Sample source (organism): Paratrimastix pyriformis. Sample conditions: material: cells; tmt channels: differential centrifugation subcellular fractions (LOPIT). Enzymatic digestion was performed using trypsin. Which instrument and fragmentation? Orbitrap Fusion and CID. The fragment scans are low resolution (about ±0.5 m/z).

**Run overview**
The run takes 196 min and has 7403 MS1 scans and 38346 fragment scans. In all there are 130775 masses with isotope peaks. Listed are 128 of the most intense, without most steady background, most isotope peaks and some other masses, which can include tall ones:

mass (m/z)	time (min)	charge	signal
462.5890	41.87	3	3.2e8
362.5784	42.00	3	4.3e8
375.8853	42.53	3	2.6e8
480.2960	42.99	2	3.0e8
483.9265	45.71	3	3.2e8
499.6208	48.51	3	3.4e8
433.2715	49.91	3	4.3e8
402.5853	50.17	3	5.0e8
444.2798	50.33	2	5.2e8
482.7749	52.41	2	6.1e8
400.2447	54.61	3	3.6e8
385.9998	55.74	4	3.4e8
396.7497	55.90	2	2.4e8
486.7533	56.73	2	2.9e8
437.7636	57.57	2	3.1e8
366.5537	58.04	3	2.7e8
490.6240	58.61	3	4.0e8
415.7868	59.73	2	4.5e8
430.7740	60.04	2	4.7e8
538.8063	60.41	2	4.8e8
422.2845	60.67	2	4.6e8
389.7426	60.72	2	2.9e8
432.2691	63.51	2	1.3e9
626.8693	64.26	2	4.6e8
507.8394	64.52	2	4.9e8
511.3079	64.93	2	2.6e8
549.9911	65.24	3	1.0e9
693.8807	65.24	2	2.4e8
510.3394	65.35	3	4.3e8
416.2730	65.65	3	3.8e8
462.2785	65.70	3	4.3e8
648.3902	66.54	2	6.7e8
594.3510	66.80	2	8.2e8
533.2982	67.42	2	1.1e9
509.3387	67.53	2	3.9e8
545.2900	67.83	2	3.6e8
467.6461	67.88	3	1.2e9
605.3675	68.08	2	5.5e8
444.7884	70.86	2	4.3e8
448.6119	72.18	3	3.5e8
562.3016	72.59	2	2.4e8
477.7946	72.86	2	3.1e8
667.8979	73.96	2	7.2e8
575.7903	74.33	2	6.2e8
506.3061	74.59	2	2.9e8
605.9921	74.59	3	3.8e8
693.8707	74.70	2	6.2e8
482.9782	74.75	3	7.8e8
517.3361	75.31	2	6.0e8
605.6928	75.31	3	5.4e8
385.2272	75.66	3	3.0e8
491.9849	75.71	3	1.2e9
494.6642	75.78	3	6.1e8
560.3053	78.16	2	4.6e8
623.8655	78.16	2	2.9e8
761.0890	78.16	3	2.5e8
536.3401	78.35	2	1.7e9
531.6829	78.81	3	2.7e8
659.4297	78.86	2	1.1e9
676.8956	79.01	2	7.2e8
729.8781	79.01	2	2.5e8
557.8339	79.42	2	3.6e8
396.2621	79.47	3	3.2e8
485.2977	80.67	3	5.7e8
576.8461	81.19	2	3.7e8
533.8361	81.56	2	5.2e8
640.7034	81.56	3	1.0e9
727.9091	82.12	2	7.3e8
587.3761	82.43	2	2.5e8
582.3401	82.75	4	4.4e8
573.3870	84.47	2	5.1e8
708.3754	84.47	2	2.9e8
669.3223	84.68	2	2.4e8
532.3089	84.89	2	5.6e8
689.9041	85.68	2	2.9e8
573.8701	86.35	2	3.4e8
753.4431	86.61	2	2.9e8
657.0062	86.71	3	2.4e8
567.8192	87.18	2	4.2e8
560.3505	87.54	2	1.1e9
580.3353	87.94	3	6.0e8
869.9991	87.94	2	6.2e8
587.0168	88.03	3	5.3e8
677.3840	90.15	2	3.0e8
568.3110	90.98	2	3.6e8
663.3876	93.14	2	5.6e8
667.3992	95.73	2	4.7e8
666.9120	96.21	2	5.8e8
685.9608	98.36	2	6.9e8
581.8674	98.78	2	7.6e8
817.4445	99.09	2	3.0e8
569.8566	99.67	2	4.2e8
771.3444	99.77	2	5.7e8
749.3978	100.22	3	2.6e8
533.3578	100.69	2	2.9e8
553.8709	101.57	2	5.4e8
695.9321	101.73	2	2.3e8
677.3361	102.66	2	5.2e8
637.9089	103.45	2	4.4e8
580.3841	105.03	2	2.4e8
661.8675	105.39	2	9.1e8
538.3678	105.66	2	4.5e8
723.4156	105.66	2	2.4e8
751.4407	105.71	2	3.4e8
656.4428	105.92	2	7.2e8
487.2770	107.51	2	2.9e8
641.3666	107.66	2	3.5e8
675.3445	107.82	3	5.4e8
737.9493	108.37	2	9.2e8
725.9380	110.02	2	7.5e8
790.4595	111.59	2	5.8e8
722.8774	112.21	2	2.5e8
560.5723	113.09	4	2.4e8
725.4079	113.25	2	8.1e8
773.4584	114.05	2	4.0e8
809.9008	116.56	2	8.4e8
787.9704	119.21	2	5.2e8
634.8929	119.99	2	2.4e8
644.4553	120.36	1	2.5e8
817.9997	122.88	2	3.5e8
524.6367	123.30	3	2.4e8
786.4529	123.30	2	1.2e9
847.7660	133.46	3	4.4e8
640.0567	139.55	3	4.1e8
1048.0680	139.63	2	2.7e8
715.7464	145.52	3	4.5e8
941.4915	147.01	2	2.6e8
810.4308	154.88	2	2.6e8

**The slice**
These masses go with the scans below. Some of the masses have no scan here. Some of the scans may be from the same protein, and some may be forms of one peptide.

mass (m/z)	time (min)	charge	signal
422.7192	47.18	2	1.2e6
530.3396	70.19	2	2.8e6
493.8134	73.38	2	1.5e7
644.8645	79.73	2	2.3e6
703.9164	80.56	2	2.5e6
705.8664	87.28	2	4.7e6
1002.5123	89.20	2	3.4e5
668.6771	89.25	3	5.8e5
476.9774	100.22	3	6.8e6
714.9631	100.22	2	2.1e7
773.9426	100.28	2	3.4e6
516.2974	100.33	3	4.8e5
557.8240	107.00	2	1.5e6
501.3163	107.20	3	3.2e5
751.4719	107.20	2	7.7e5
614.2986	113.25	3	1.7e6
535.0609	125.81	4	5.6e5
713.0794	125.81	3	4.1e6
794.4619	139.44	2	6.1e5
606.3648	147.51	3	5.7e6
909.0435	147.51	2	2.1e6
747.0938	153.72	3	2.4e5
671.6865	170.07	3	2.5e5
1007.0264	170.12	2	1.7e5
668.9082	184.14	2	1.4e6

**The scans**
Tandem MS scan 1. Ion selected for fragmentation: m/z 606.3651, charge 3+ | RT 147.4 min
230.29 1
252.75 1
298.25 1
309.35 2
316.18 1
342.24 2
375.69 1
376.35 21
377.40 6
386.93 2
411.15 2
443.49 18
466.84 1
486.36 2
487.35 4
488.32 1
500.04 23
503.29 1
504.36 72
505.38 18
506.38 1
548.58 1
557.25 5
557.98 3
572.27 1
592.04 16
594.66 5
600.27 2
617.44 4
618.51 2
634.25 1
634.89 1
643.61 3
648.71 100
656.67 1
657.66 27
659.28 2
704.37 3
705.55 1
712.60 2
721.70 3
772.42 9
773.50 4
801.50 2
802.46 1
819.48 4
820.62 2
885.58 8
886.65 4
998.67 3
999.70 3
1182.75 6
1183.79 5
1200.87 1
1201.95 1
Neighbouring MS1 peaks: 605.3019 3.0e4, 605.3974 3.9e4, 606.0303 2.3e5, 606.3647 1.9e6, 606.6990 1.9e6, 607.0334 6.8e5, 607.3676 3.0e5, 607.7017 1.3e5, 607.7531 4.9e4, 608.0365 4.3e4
Assignments: 376.35 -> y1 +K(+229.16), 504.36 -> y2 +Q, 617.44 -> y3 +I, 704.37 -> y4 +S, 819.48 -> y5 +D, 659.28 -> b4, 772.42 -> b5 +I, 885.58 -> b6 +L, 443.49 -> b6++, 998.67 -> b7 +L, 500.04 -> b7++, 557.25 -> b8++ +D, 657.66 -> b10++ +SI, 721.70 -> b11++ +Q, 486.36 -> y2-H2O, 487.35 -> y2-NH3, 1182.75 -> b9-H2O, 592.04 -> b9-H2O++, 648.71 -> b10-H2O++, 377.40 -> y1 isotope, 488.32 -> y2-NH3 isotope, 505.38 -> y2 isotope, 618.51 -> y3 isotope, 705.55 -> y4 isotope, 773.50 -> b5 isotope, 820.62 -> y5 isotope, 886.65 -> b6 isotope
Assignment: (+229.16)-NDLSILLDSIQK(+229.16) [99%]
From: Proteasome activator protein (PAPYR_2573, A0ABQ8UU96)

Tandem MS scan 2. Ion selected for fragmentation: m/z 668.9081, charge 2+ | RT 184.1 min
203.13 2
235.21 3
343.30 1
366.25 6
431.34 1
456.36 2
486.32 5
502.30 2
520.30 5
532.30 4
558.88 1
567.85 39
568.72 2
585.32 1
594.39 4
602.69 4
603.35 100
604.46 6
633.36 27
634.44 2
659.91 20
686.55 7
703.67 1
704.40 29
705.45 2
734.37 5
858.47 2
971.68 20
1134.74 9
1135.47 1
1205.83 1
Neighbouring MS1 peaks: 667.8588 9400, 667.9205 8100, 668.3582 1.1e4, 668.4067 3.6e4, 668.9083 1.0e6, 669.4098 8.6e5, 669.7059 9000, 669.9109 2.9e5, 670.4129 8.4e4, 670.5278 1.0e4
Assignments: 203.13 -> y2 +AL, 366.25 -> y3 +Y, 633.36 -> y6 +PGL, 734.37 -> y7 +T, 456.36 -> b2 +(+229.16)-LL, 603.35 -> b3 +F, 704.40 -> b4 +T, 858.47 -> b6 +PG, 971.68 -> b7 +L, 1134.74 -> b8 +Y, 686.55 -> b4-H2O, 659.91 -> prec-H2O++, 604.46 -> b3 isotope, 634.44 -> y6 isotope, 705.45 -> b4 isotope
Assignment: (+229.16)-LLFTPGLYAL [99%]
From: Uncharacterized protein (PAPYR_8494, A0ABQ8UAJ0)

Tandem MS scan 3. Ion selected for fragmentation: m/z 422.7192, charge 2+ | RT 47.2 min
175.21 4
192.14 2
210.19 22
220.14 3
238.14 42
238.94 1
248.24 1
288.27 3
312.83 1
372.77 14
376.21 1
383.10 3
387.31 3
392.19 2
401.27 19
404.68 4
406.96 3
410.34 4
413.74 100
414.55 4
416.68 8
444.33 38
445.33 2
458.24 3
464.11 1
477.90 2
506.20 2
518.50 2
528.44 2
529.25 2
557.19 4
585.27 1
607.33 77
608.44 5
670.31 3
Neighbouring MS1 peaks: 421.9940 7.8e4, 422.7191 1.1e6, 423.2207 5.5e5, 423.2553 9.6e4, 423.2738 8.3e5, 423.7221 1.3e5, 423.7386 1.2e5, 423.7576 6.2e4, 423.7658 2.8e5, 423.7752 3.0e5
Assignments: none
Assignment: not identified

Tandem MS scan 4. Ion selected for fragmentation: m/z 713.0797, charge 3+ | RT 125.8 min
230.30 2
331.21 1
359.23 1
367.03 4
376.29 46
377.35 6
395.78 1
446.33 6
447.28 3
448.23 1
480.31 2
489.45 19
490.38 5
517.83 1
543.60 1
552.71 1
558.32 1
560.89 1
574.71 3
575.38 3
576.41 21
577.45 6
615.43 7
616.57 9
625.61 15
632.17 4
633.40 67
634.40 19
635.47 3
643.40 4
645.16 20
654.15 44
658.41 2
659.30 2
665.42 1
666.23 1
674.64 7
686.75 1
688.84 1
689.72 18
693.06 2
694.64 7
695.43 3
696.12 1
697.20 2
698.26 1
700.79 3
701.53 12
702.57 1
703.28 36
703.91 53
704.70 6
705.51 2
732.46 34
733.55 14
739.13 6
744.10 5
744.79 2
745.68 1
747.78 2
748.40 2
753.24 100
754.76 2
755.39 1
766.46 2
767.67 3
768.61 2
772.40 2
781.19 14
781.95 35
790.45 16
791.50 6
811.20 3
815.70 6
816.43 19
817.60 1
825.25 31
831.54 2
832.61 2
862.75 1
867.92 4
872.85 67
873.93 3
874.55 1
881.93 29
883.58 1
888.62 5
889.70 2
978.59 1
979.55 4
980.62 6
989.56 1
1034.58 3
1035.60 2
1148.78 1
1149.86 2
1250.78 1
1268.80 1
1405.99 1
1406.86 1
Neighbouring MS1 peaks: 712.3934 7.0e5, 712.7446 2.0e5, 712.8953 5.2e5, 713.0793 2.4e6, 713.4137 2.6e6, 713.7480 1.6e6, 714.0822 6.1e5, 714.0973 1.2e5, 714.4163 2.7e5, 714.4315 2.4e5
Assignments: 376.29 -> y1 +K(+229.16), 489.45 -> y2 +L, 576.41 -> y3 +S, 633.40 -> y4 +G, 732.46 -> y5 +V, 831.54 -> y6 +V, 888.62 -> y7 +G, 1250.78 -> y10 +FNT, 674.64 -> y11++ +P, 748.40 -> y12++ +F, 643.40 -> b3 +(+229.16)-HIY, 790.45 -> b4 +F, 1034.58 -> b6 +PF, 625.61 -> b8++ +NT, 654.15 -> b9++ +G, 703.28 -> b10++ +V, 753.24 -> b11++ +V, 781.19 -> b12++ +G, 825.25 -> b13++ +S, 881.93 -> b14++ +L, 739.13 -> y12-H2O++, 616.57 -> b8-H2O++, 744.10 -> b11-H2O++, 645.16 -> b9-H2O++ or b9-NH3++, 816.43 -> b13-NH3++ or b13-H2O++, 377.35 -> y1 isotope, 490.38 -> y2 isotope, 577.45 -> y3 isotope, 634.40 -> y4 isotope, 733.55 -> y5 isotope, 791.50 -> b4 isotope, 889.70 -> y7 isotope, 1035.60 -> b6 isotope
Assignment: (+229.16)-HIYFPFNTGVVGSLK(+229.16) [99%]
From: Band 7/Mec-2 family protein (PAPYR_6791, A0ABQ8UGX3)

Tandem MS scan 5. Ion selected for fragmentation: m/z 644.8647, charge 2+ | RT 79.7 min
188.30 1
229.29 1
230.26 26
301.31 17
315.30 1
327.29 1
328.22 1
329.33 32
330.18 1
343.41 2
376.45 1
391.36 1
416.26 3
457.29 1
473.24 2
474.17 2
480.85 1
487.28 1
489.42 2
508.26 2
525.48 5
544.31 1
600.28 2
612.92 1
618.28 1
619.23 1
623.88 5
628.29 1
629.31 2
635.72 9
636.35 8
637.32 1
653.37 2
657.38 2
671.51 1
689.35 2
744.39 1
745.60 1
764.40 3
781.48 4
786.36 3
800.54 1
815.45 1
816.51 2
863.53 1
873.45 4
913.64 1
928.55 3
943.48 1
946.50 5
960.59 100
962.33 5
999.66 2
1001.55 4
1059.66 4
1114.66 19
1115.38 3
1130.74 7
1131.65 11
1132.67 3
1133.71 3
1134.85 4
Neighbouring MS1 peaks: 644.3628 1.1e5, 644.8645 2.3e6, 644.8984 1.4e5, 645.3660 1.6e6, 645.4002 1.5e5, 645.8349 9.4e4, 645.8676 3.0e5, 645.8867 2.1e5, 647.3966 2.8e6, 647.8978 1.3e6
Assignments: 960.59 -> y8, 329.33 -> b1 +(+229.16)-V, 525.48 -> b3 +PV, 781.48 -> b5 +QQ, 928.55 -> b6 +F, 1114.66 -> b8 +AD, 301.31 -> a1, 635.72 -> prec-H2O++
Assignment: (+229.16)-VPVQQFADR [99%]
From: Ion-transporting P-type ATPase (PAPYR_2775, A0ABQ8UP26)

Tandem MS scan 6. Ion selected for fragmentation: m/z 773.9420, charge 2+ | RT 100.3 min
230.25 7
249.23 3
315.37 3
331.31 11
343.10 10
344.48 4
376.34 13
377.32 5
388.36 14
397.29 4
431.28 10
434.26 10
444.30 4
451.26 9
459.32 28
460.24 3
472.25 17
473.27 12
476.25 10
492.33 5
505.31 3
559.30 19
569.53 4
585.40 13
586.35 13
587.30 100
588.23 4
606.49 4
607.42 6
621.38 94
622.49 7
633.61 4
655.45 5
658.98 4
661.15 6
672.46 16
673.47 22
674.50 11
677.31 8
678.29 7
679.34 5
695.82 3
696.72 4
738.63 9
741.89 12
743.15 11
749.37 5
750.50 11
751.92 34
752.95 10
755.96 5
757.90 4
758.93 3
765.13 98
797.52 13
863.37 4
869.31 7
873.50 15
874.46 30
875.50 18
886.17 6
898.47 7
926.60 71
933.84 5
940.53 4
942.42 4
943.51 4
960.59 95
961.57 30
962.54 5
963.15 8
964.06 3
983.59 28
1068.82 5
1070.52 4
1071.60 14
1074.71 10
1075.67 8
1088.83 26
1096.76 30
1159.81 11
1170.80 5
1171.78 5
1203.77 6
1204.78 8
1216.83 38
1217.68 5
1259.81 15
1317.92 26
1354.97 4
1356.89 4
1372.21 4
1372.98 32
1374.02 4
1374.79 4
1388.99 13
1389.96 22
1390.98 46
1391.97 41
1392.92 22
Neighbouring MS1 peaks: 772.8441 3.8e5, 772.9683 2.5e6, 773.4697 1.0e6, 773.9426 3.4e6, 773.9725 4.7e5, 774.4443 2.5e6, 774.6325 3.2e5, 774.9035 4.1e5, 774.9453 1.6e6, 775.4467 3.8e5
Assignments: 451.26 -> y3 +YLR, 621.38 -> y5 +GI, 750.50 -> y6 +E, 960.59 -> y8 +PL, 1088.83 -> y9 +Q, 1159.81 -> y10 +A, 1216.83 -> y11 +G, 331.31 -> b1 +(+229.16)-T, 388.36 -> b2 +G, 459.32 -> b3 +A, 587.30 -> b4 +Q, 797.52 -> b6 +PL, 926.60 -> b7 +E, 983.59 -> b8 +G, 1096.76 -> b9 +I, 1259.81 -> b10 +Y, 1372.98 -> b11 +L, 434.26 -> y3-NH3, 943.51 -> y8-NH3, 1071.60 -> y9-NH3, 569.53 -> b4-H2O, 1354.97 -> b11-H2O, 431.28 -> a3, 559.30 -> a4, 765.13 -> prec-H2O++, 460.24 -> b3 isotope, 588.23 -> b4 isotope, 622.49 -> y5 isotope, 961.57 -> y8 isotope, 1217.68 -> y11 isotope, 1374.02 -> b11 isotope
Assignment: (+229.16)-TGAQPLEGIYLR [99%]
From: DNA ligase III (PAPYR_1228, A0ABQ8USF0)

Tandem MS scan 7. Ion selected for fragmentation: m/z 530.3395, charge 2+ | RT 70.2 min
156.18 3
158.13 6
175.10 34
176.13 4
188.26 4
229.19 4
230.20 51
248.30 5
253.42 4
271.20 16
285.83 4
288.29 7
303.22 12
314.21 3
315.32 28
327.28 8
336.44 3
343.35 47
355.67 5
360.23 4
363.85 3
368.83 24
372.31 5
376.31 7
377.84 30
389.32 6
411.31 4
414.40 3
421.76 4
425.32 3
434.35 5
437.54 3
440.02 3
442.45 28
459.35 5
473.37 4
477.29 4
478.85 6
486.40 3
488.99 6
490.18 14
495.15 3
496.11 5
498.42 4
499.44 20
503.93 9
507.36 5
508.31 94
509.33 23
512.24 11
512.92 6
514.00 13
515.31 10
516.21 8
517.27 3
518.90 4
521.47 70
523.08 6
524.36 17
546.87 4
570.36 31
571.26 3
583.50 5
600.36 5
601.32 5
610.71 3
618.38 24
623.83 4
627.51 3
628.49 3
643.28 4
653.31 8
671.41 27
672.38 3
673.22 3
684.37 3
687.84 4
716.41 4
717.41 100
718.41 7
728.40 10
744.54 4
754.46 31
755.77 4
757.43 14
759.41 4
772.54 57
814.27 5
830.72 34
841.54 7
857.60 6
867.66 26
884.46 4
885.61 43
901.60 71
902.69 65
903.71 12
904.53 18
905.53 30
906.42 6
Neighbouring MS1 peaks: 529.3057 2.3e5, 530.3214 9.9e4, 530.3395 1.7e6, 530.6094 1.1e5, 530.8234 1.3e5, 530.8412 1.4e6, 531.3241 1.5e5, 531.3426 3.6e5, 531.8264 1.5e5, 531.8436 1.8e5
Assignments: 175.10 -> y1 +R, 288.29 -> y2 +L, 389.32 -> y3 +T, 490.18 -> y4 +T, 618.38 -> y5 +Q, 717.41 -> y6 +V, 343.35 -> b1 +(+229.16)-I, 442.45 -> b2 +V, 570.36 -> b3 +Q, 671.41 -> b4 +T, 772.54 -> b5 +T, 885.61 -> b6 +L, 158.13 -> y1-NH3, 271.20 -> y2-NH3, 600.36 -> y5-H2O, 754.46 -> b5-H2O, 867.66 -> b6-H2O, 315.32 -> a1, 414.40 -> a2, 521.47 -> prec-H2O++, 571.26 -> b3 isotope, 672.38 -> b4 isotope, 718.41 -> y6 isotope
Assignment: (+229.16)-IVQTTLR [99%]
From: Band 7/Mec-2 family protein (PAPYR_6791, A0ABQ8UGX3)

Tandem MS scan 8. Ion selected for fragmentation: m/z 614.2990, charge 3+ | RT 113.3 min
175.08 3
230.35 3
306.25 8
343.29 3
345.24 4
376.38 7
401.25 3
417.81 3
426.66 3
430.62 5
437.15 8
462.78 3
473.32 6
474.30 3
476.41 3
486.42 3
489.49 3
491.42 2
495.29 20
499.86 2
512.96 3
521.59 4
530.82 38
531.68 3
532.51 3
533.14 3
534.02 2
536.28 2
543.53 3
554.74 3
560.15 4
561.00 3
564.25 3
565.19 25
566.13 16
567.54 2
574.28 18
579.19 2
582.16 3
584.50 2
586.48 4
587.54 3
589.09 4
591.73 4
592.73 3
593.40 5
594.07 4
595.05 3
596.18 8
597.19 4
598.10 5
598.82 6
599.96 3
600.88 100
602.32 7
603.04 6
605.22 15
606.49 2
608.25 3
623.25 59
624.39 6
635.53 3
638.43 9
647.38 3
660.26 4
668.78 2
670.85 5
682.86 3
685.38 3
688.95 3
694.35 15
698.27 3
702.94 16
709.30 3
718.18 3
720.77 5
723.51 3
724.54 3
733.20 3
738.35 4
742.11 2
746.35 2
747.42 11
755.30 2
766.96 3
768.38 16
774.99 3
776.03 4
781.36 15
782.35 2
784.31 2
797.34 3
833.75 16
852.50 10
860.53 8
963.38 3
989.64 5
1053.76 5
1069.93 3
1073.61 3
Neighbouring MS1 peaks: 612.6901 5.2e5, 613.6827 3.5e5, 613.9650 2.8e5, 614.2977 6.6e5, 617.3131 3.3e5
Assignments: 175.08 -> y1 +R, 306.25 -> y2 +M, 437.15 -> y3 +M, 623.25 -> y5 +GE, 694.35 -> y6 +A, 781.36 -> y7 +S, 852.50 -> y8 +A, 343.29 -> b1 +(+229.16)-I, 747.42 -> b5, 860.53 -> b6 +L, 989.64 -> b7 +E, 495.29 -> b7++, 530.82 -> b8++ +A, 574.28 -> b9++ +S, 638.43 -> b11++ +AG, 702.94 -> b12++ +E, 768.38 -> b13++ +M, 833.75 -> b14++ +M, 605.22 -> y5-H2O, 600.88 -> b10-H2O++, 624.39 -> y5 isotope, 782.35 -> y7 isotope
Assignment: (+229.16)-IMSGELEASAGEMMR [99%]
From: ABC transporter F family member 3 (PAPYR_3759, A0ABQ8UMK5)

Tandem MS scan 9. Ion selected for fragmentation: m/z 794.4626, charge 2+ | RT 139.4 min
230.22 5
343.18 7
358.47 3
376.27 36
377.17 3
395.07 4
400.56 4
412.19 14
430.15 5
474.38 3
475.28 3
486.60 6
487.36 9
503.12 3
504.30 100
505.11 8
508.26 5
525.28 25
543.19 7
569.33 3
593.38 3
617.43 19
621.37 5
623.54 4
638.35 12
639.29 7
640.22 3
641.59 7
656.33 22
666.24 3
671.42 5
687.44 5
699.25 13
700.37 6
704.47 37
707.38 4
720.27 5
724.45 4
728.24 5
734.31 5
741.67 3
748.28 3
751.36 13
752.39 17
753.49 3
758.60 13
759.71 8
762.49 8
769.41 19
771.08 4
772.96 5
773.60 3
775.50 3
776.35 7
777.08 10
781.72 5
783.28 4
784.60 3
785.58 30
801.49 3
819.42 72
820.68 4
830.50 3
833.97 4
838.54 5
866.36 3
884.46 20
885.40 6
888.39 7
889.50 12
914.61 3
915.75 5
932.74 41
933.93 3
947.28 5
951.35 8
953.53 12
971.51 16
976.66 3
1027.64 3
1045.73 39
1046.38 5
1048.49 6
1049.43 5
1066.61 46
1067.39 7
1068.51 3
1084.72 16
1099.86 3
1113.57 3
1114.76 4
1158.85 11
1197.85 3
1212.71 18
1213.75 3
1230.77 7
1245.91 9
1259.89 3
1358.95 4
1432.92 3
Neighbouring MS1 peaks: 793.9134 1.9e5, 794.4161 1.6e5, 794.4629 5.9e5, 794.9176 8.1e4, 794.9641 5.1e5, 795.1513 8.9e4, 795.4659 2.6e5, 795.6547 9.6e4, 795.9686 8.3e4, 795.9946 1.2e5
Relative to scan 1, the neutral mass is about 229.16 Da lighter. Shared peaks include scan 1's y1, y2, y3, y4 and y5. Moved by the same mass: that scan's b4 to 430.15, b5 to 543.19, b6 to 656.33, b7 to 769.41.
Assignments: 376.27 -> y1 +K(+229.16), 504.30 -> y2 +Q, 617.43 -> y3 +I, 704.47 -> y4 +S, 819.42 -> y5 +D, 932.74 -> y6 +L, 1045.73 -> y7 +L, 1158.85 -> y8 +I, 1245.91 -> y9 +S, 1358.95 -> y10 +L, 230.22 -> b2 +ND, 343.18 -> b3 +L, 430.15 -> b4 +S, 543.19 -> b5 +I, 656.33 -> b6 +L, 769.41 -> b7 +L, 884.46 -> b8 +D, 971.51 -> b9 +S, 1084.72 -> b10 +I, 1212.71 -> b11 +Q, 487.36 -> y2-NH3, 687.44 -> y4-NH3, 801.49 -> y5-H2O, 914.61 -> y6-H2O, 1027.64 -> y7-H2O, 412.19 -> b4-H2O, 525.28 -> b5-H2O, 638.35 -> b6-H2O, 751.36 -> b7-H2O, 752.39 -> b7-NH3, 953.53 -> b9-H2O, 1066.61 -> b10-H2O, 785.58 -> prec-H2O++, 377.17 -> y1 isotope, 505.11 -> y2 isotope, 753.49 -> b7-NH3 isotope, 885.40 -> b8 isotope, 933.93 -> y6 isotope, 1213.75 -> b11 isotope
Assignment: NDLSILLDSIQK(+229.16) [99%]
From: Proteasome activator protein (PAPYR_2573, A0ABQ8UU96)

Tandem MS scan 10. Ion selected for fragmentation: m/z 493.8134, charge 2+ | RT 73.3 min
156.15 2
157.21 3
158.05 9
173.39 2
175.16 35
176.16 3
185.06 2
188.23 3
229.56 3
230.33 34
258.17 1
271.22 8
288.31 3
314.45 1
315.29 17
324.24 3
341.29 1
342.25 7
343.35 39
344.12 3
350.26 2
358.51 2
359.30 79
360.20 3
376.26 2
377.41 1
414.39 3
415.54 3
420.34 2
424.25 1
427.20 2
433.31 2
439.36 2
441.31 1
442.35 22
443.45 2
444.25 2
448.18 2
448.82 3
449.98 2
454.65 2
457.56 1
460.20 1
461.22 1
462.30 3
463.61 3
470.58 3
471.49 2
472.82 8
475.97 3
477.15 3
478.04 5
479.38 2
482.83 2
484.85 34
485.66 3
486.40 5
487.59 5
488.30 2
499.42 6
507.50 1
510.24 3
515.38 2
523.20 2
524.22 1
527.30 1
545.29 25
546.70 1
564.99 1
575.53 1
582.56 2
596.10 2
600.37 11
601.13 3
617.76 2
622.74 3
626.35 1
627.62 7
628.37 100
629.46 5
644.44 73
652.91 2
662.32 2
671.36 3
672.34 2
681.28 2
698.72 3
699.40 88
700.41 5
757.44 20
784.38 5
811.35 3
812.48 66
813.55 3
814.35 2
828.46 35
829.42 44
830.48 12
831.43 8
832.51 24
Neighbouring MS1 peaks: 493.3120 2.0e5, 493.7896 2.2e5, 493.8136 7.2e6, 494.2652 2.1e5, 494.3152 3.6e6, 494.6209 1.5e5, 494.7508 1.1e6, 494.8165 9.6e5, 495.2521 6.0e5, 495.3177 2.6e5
Assignments: 175.16 -> y1 +R, 288.31 -> y2 +L, 359.30 -> y3 +A, 545.29 -> y5 +GE, 644.44 -> y6 +V, 343.35 -> b1 +(+229.16)-I, 442.35 -> b2 +V, 499.42 -> b3 +G, 628.37 -> b4 +E, 699.40 -> b5 +A, 812.48 -> b6 +L, 157.21 -> y1-H2O, 158.05 -> y1-NH3, 271.22 -> y2-NH3, 342.25 -> y3-NH3, 315.29 -> a1, 414.39 -> a2, 600.37 -> a4, 484.85 -> prec-H2O++, 360.20 -> y3 isotope, 443.45 -> b2 isotope, 629.46 -> b4 isotope, 700.41 -> b5 isotope, 813.55 -> b6 isotope
Assignment: (+229.16)-IVGEALR [99%]
From: Band 7/Mec-2 family protein (PAPYR_6791, A0ABQ8UGX3)

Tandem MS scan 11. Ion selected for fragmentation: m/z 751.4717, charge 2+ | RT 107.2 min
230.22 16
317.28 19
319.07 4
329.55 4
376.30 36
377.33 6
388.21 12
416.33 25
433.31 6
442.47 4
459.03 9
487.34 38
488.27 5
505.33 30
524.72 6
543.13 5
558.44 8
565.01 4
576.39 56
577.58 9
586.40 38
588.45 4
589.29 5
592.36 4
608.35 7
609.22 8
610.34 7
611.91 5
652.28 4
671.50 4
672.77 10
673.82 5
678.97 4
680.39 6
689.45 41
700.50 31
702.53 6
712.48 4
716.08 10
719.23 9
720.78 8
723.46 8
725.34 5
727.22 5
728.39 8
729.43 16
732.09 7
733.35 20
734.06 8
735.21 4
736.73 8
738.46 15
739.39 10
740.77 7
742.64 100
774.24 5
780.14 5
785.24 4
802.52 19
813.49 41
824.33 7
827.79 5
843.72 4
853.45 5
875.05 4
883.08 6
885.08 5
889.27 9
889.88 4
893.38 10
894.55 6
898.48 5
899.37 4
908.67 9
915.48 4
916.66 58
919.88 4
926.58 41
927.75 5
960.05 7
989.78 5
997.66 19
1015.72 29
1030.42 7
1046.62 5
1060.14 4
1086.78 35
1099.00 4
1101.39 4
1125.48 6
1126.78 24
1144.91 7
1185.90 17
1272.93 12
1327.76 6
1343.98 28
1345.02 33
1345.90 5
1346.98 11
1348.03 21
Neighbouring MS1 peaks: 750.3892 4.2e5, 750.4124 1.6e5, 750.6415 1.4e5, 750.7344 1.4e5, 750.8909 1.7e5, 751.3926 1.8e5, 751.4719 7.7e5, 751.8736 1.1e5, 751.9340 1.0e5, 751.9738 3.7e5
Assignments: 376.30 -> y1 +K(+229.16), 505.33 -> y2 +E, 576.39 -> y3 +A, 689.45 -> y4 +L, 802.52 -> y5 +L, 916.66 -> y6 +N, 459.03 -> y6++, 1015.72 -> y7 +V, 1086.78 -> y8 +A, 1185.90 -> y9 +V, 317.28 -> b1 +(+229.16)-S, 416.33 -> b2 +V, 487.34 -> b3 +A, 586.40 -> b4 +V, 700.50 -> b5 +N, 813.49 -> b6 +L, 926.58 -> b7 +L, 997.66 -> b8 +A, 1126.78 -> b9 +E, 671.50 -> y4-H2O, 908.67 -> b7-H2O, 388.21 -> a2, 742.64 -> prec-H2O++, 377.33 -> y1 isotope, 577.58 -> y3 isotope, 927.75 -> b7 isotope
Assignment: (+229.16)-SVAVNLLAEK(+229.16) [99%]
From: Ion-transporting P-type ATPase (PAPYR_2775, A0ABQ8UP26)

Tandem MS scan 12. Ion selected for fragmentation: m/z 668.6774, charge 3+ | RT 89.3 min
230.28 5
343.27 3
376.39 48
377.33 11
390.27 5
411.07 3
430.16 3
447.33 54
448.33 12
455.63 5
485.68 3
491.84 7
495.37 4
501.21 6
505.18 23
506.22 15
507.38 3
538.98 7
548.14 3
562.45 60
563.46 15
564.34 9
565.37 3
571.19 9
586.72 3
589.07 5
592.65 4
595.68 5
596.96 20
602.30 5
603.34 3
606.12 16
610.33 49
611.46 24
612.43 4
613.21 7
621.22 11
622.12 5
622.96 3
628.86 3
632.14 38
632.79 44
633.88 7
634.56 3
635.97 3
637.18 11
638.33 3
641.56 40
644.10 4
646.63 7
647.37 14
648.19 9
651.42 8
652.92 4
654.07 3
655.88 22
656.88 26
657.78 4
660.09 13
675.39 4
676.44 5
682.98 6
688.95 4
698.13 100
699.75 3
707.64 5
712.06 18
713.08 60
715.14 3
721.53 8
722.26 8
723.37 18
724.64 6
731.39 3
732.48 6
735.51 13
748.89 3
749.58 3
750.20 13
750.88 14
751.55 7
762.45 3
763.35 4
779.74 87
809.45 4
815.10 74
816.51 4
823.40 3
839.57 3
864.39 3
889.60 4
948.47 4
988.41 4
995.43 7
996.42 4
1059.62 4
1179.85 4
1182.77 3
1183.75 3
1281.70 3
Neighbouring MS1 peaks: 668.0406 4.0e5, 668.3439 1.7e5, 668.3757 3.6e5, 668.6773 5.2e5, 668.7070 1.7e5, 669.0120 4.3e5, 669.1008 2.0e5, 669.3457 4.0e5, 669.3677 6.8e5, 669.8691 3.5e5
Assignments: 376.39 -> y1 +K(+229.16), 447.33 -> y2 +A, 610.33 -> y3 +Y, 723.37 -> y4 +L, 505.18 -> y7++ +QSA, 823.40 -> y12++, 735.51 -> b4, 995.43 -> b6 +PY, 562.45 -> b7++ +Q, 606.12 -> b8++ +S, 1281.70 -> b9 +A, 641.56 -> b9++, 698.13 -> b10++ +L, 779.74 -> b11++ +Y, 815.10 -> b12++ +A, 596.96 -> b8-H2O++, 377.33 -> y1 isotope, 448.33 -> y2 isotope, 611.46 -> y3 isotope, 996.42 -> b6 isotope
Assignment: (+229.16)-EEC(+57.02)SPYQSALYAK(+229.16) [99%]
From: CUB domain-containing protein (PAPYR_4106, A0ABQ8UKI4)

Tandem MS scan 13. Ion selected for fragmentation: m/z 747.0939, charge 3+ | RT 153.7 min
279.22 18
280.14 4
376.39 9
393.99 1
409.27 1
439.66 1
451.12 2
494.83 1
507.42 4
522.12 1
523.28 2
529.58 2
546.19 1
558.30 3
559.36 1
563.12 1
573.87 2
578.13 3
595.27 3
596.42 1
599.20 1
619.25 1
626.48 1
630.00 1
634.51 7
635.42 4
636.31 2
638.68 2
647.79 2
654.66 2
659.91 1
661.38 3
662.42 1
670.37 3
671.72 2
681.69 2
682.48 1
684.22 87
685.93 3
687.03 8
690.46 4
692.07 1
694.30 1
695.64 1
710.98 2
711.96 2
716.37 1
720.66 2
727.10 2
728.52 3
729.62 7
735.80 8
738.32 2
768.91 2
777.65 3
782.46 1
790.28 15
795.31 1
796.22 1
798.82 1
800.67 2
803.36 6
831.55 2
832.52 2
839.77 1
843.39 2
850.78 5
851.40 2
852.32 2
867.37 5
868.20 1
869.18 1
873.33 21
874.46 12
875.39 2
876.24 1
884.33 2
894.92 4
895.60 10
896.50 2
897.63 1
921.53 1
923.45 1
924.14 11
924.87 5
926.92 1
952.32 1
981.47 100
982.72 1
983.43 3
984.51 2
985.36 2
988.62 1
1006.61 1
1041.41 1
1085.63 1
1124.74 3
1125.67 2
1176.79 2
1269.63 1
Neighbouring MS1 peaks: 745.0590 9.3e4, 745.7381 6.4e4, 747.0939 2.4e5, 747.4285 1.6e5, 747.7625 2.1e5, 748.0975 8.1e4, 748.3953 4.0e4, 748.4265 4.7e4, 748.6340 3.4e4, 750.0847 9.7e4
Assignments: 279.22 -> y2 +PY, 451.12 -> y4 +GD, 661.38 -> y6 +PL, 873.33 -> y8 +PD, 634.51 -> b7++, 684.22 -> b8++ +V, 790.28 -> b10++ +PD, 981.47 -> b14++, 662.42 -> y6 isotope, 874.46 -> y8 isotope
Assignment: (+229.16)-K(+229.16)ELLDPLVPDPLGDPY [85%]; alternatively something else [15%]
From: CUB domain-containing protein (PAPYR_4106, A0ABQ8UKI4)

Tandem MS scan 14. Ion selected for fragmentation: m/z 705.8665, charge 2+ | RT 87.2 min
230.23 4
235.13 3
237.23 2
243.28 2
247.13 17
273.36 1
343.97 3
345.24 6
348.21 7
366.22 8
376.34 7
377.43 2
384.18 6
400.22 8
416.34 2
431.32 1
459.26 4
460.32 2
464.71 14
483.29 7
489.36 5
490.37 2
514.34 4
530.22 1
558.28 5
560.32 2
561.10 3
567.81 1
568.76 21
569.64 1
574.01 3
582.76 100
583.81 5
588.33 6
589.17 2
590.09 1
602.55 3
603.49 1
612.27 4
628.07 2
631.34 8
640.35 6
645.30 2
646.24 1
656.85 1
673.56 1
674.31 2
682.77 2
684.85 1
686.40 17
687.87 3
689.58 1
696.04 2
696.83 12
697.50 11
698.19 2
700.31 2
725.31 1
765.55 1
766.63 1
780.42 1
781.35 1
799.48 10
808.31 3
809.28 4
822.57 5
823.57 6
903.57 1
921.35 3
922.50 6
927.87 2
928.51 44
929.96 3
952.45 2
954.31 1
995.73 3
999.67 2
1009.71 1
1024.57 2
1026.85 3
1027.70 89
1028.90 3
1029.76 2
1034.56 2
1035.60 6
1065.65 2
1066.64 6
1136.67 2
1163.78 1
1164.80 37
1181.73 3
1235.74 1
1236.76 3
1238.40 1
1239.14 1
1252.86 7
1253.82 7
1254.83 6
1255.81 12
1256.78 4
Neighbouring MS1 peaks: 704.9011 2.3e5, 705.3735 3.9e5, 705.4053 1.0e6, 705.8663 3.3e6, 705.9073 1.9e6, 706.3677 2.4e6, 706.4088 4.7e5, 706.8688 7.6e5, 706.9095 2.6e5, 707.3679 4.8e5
Assignments: 247.13 -> y2 +PM, 384.18 -> y3 +H, 483.29 -> y4 +V, 612.27 -> y5 +E, 952.45 -> y8 +VQI, 1066.64 -> y9 +N, 345.24 -> b1 +(+229.16)-D, 459.26 -> b2 +N, 558.28 -> b3 +V, 686.40 -> b4 +Q, 799.48 -> b5 +I, 928.51 -> b6 +E, 1027.70 -> b7 +V, 1164.80 -> b8 +H, 582.76 -> b8++, 631.34 -> b9++ +P, 366.22 -> y3-H2O, 696.83 -> prec-H2O++, 460.32 -> b2 isotope, 1028.90 -> b7 isotope
Assignment: (+229.16)-DNVQIEVHPM [99%]
From: Band 7/Mec-2 family protein (PAPYR_6791, A0ABQ8UGX3)

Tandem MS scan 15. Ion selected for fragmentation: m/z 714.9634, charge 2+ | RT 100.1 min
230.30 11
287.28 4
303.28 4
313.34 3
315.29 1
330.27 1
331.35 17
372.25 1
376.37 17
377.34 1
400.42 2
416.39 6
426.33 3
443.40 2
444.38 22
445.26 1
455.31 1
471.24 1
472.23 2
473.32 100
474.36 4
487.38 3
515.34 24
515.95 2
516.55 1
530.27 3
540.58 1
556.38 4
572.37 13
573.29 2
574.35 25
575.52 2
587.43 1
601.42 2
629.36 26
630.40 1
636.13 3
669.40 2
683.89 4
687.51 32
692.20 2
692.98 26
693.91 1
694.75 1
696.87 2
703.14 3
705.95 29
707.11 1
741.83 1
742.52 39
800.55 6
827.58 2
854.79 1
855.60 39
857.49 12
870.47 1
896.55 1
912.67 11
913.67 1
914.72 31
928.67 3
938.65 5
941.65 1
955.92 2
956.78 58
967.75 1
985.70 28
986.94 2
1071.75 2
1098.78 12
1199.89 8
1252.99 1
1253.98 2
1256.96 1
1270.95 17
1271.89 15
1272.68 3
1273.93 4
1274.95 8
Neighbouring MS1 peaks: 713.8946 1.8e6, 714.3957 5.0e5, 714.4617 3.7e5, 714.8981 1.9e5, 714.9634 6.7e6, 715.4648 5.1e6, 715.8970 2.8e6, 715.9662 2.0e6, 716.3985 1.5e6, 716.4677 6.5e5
Assignments: 376.37 -> y1 +K(+229.16), 473.32 -> y2 +P, 574.35 -> y3 +T, 687.51 -> y4 +L, 800.55 -> y5 +I, 857.49 -> y6 +G, 914.72 -> y7 +G, 985.70 -> y8 +A, 1098.78 -> y9 +I, 331.35 -> b1 +(+229.16)-T, 444.38 -> b2 +I, 515.34 -> b3 +A, 572.37 -> b4 +G, 629.36 -> b5 +G, 742.52 -> b6 +I, 855.60 -> b7 +L, 956.78 -> b8 +T, 556.38 -> y3-H2O, 669.40 -> y4-H2O, 426.33 -> b2-H2O, 938.65 -> b8-H2O, 303.28 -> a1, 416.39 -> a2, 487.38 -> a3, 827.58 -> a7, 928.67 -> a8, 705.95 -> prec-H2O++, 377.34 -> y1 isotope, 445.26 -> b2 isotope, 474.36 -> y2 isotope, 573.29 -> b4 isotope, 575.52 -> y3 isotope, 630.40 -> b5 isotope
Assignment: (+229.16)-TIAGGILTPK(+229.16) [99%]
From: Dihydroxy-2-naphthoate octaprenyltransferase (PAPYR_416, A0ABQ8V251)

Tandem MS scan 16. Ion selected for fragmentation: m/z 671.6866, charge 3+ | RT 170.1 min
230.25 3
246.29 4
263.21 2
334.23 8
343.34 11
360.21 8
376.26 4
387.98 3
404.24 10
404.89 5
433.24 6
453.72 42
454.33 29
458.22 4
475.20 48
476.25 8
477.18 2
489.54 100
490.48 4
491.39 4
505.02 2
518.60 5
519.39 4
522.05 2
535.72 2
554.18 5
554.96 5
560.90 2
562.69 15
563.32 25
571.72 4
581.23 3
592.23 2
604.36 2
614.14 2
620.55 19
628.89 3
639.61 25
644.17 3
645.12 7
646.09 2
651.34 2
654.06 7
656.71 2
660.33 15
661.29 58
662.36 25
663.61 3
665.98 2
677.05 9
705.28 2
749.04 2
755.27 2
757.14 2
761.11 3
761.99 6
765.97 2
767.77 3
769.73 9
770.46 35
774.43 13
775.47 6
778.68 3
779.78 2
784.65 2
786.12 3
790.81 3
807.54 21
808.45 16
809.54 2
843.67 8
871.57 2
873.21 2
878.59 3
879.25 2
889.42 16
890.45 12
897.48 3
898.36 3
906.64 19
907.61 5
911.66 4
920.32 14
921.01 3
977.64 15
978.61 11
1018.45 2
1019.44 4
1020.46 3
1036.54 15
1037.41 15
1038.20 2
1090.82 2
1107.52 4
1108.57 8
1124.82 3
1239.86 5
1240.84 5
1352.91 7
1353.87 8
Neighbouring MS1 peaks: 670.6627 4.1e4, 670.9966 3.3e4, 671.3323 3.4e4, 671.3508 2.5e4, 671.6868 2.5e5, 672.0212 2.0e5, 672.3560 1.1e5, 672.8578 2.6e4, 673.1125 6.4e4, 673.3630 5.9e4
Assignments: 246.29 -> y2 +AR, 360.21 -> y3 +N, 475.20 -> y4 +D, 661.29 -> y5 +W, 774.43 -> y6 +L, 889.42 -> y7 +D, 1036.54 -> y8 +F, 1107.52 -> y9 +A, 343.34 -> b1 +(+229.16)-L, 660.33 -> b4 +PGY, 807.54 -> b5 +F, 404.24 -> b5++, 906.64 -> b6 +V, 453.72 -> b6++, 977.64 -> b7 +A, 489.54 -> b7++, 1124.82 -> b8 +F, 562.69 -> b8++, 620.55 -> b9++ +D, 1352.91 -> b10 +L, 677.05 -> b10++, 920.32 -> b14++, 458.22 -> y4-NH3, 476.25 -> y4 isotope, 662.36 -> y5 isotope, 775.47 -> y6 isotope, 907.61 -> b6 isotope, 978.61 -> b7 isotope
Assignment: (+229.16)-LPGYFVAFDLWDNAR [99%]
From: DNA ligase III (PAPYR_1228, A0ABQ8USF0)

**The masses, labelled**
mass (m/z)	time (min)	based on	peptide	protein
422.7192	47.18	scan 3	not assigned	-
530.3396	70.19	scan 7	(+229.16)-IVQTTLR	Band 7/Mec-2 family protein (A0ABQ8UGX3)
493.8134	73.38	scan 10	(+229.16)-IVGEALR	Band 7/Mec-2 family protein (A0ABQ8UGX3)
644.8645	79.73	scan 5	(+229.16)-VPVQQFADR	Ion-transporting P-type ATPase (A0ABQ8UP26)
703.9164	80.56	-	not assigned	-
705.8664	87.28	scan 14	(+229.16)-DNVQIEVHPM	Band 7/Mec-2 family protein (A0ABQ8UGX3)
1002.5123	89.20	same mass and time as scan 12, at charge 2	(+229.16)-EEC(+57.02)SPYQSALYAK(+229.16)	CUB domain-containing protein (A0ABQ8UKI4)
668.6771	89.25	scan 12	(+229.16)-EEC(+57.02)SPYQSALYAK(+229.16)	CUB domain-containing protein (A0ABQ8UKI4)
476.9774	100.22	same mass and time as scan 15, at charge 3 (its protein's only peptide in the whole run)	(+229.16)-TIAGGILTPK(+229.16)	Dihydroxy-2-naphthoate octaprenyltransferase (A0ABQ8V251) (rests on one peptide)
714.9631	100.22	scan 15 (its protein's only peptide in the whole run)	(+229.16)-TIAGGILTPK(+229.16)	Dihydroxy-2-naphthoate octaprenyltransferase (A0ABQ8V251) (rests on one peptide)
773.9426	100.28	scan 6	(+229.16)-TGAQPLEGIYLR	DNA ligase III (A0ABQ8USF0)
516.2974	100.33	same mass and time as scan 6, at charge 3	(+229.16)-TGAQPLEGIYLR	DNA ligase III (A0ABQ8USF0)
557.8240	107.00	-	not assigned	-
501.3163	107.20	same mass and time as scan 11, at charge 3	(+229.16)-SVAVNLLAEK(+229.16)	Ion-transporting P-type ATPase (A0ABQ8UP26)
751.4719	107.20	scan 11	(+229.16)-SVAVNLLAEK(+229.16)	Ion-transporting P-type ATPase (A0ABQ8UP26)
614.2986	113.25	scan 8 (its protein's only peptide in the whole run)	(+229.16)-IMSGELEASAGEMMR	ABC transporter F family member 3 (A0ABQ8UMK5) (rests on one peptide)
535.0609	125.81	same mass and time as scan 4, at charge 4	(+229.16)-HIYFPFNTGVVGSLK(+229.16)	Band 7/Mec-2 family protein (A0ABQ8UGX3)
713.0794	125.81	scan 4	(+229.16)-HIYFPFNTGVVGSLK(+229.16)	Band 7/Mec-2 family protein (A0ABQ8UGX3)
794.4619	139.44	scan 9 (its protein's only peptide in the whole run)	NDLSILLDSIQK(+229.16)	Proteasome activator protein (A0ABQ8UU96) (rests on one peptide)
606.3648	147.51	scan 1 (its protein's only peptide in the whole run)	(+229.16)-NDLSILLDSIQK(+229.16)	Proteasome activator protein (A0ABQ8UU96) (rests on one peptide)
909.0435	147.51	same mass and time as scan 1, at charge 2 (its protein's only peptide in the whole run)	(+229.16)-NDLSILLDSIQK(+229.16)	Proteasome activator protein (A0ABQ8UU96) (rests on one peptide)
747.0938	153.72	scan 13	(+229.16)-K(+229.16)ELLDPLVPDPLGDPY	CUB domain-containing protein (A0ABQ8UKI4)
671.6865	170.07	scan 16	(+229.16)-LPGYFVAFDLWDNAR	DNA ligase III (A0ABQ8USF0)
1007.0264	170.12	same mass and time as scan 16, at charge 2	(+229.16)-LPGYFVAFDLWDNAR	DNA ligase III (A0ABQ8USF0)
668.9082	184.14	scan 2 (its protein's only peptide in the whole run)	(+229.16)-LLFTPGLYAL	Uncharacterized protein (A0ABQ8UAJ0) (rests on one peptide)

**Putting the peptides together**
- Scans 4, 7, 10 and 14: 4 peptides of Band 7/Mec-2 family protein (PAPYR_6791, A0ABQ8UGX3). These scans cover residues 231-240, 265-271, 366-372 and 402-416 of its 467 residues.
- Scans 5 and 11: 2 peptides of Ion-transporting P-type ATPase (PAPYR_2775, A0ABQ8UP26). These scans cover residues 479-488 and 955-963 of its 1404 residues.
- Scans 6 and 16: 2 peptides of DNA ligase III (PAPYR_1228, A0ABQ8USF0). These scans cover residues 118-132 and 180-191 of its 234 residues.
- Scans 12 and 13: 2 peptides of CUB domain-containing protein (PAPYR_4106, A0ABQ8UKI4). These scans cover residues 167-179 and 1311-1326 of its 1326 residues.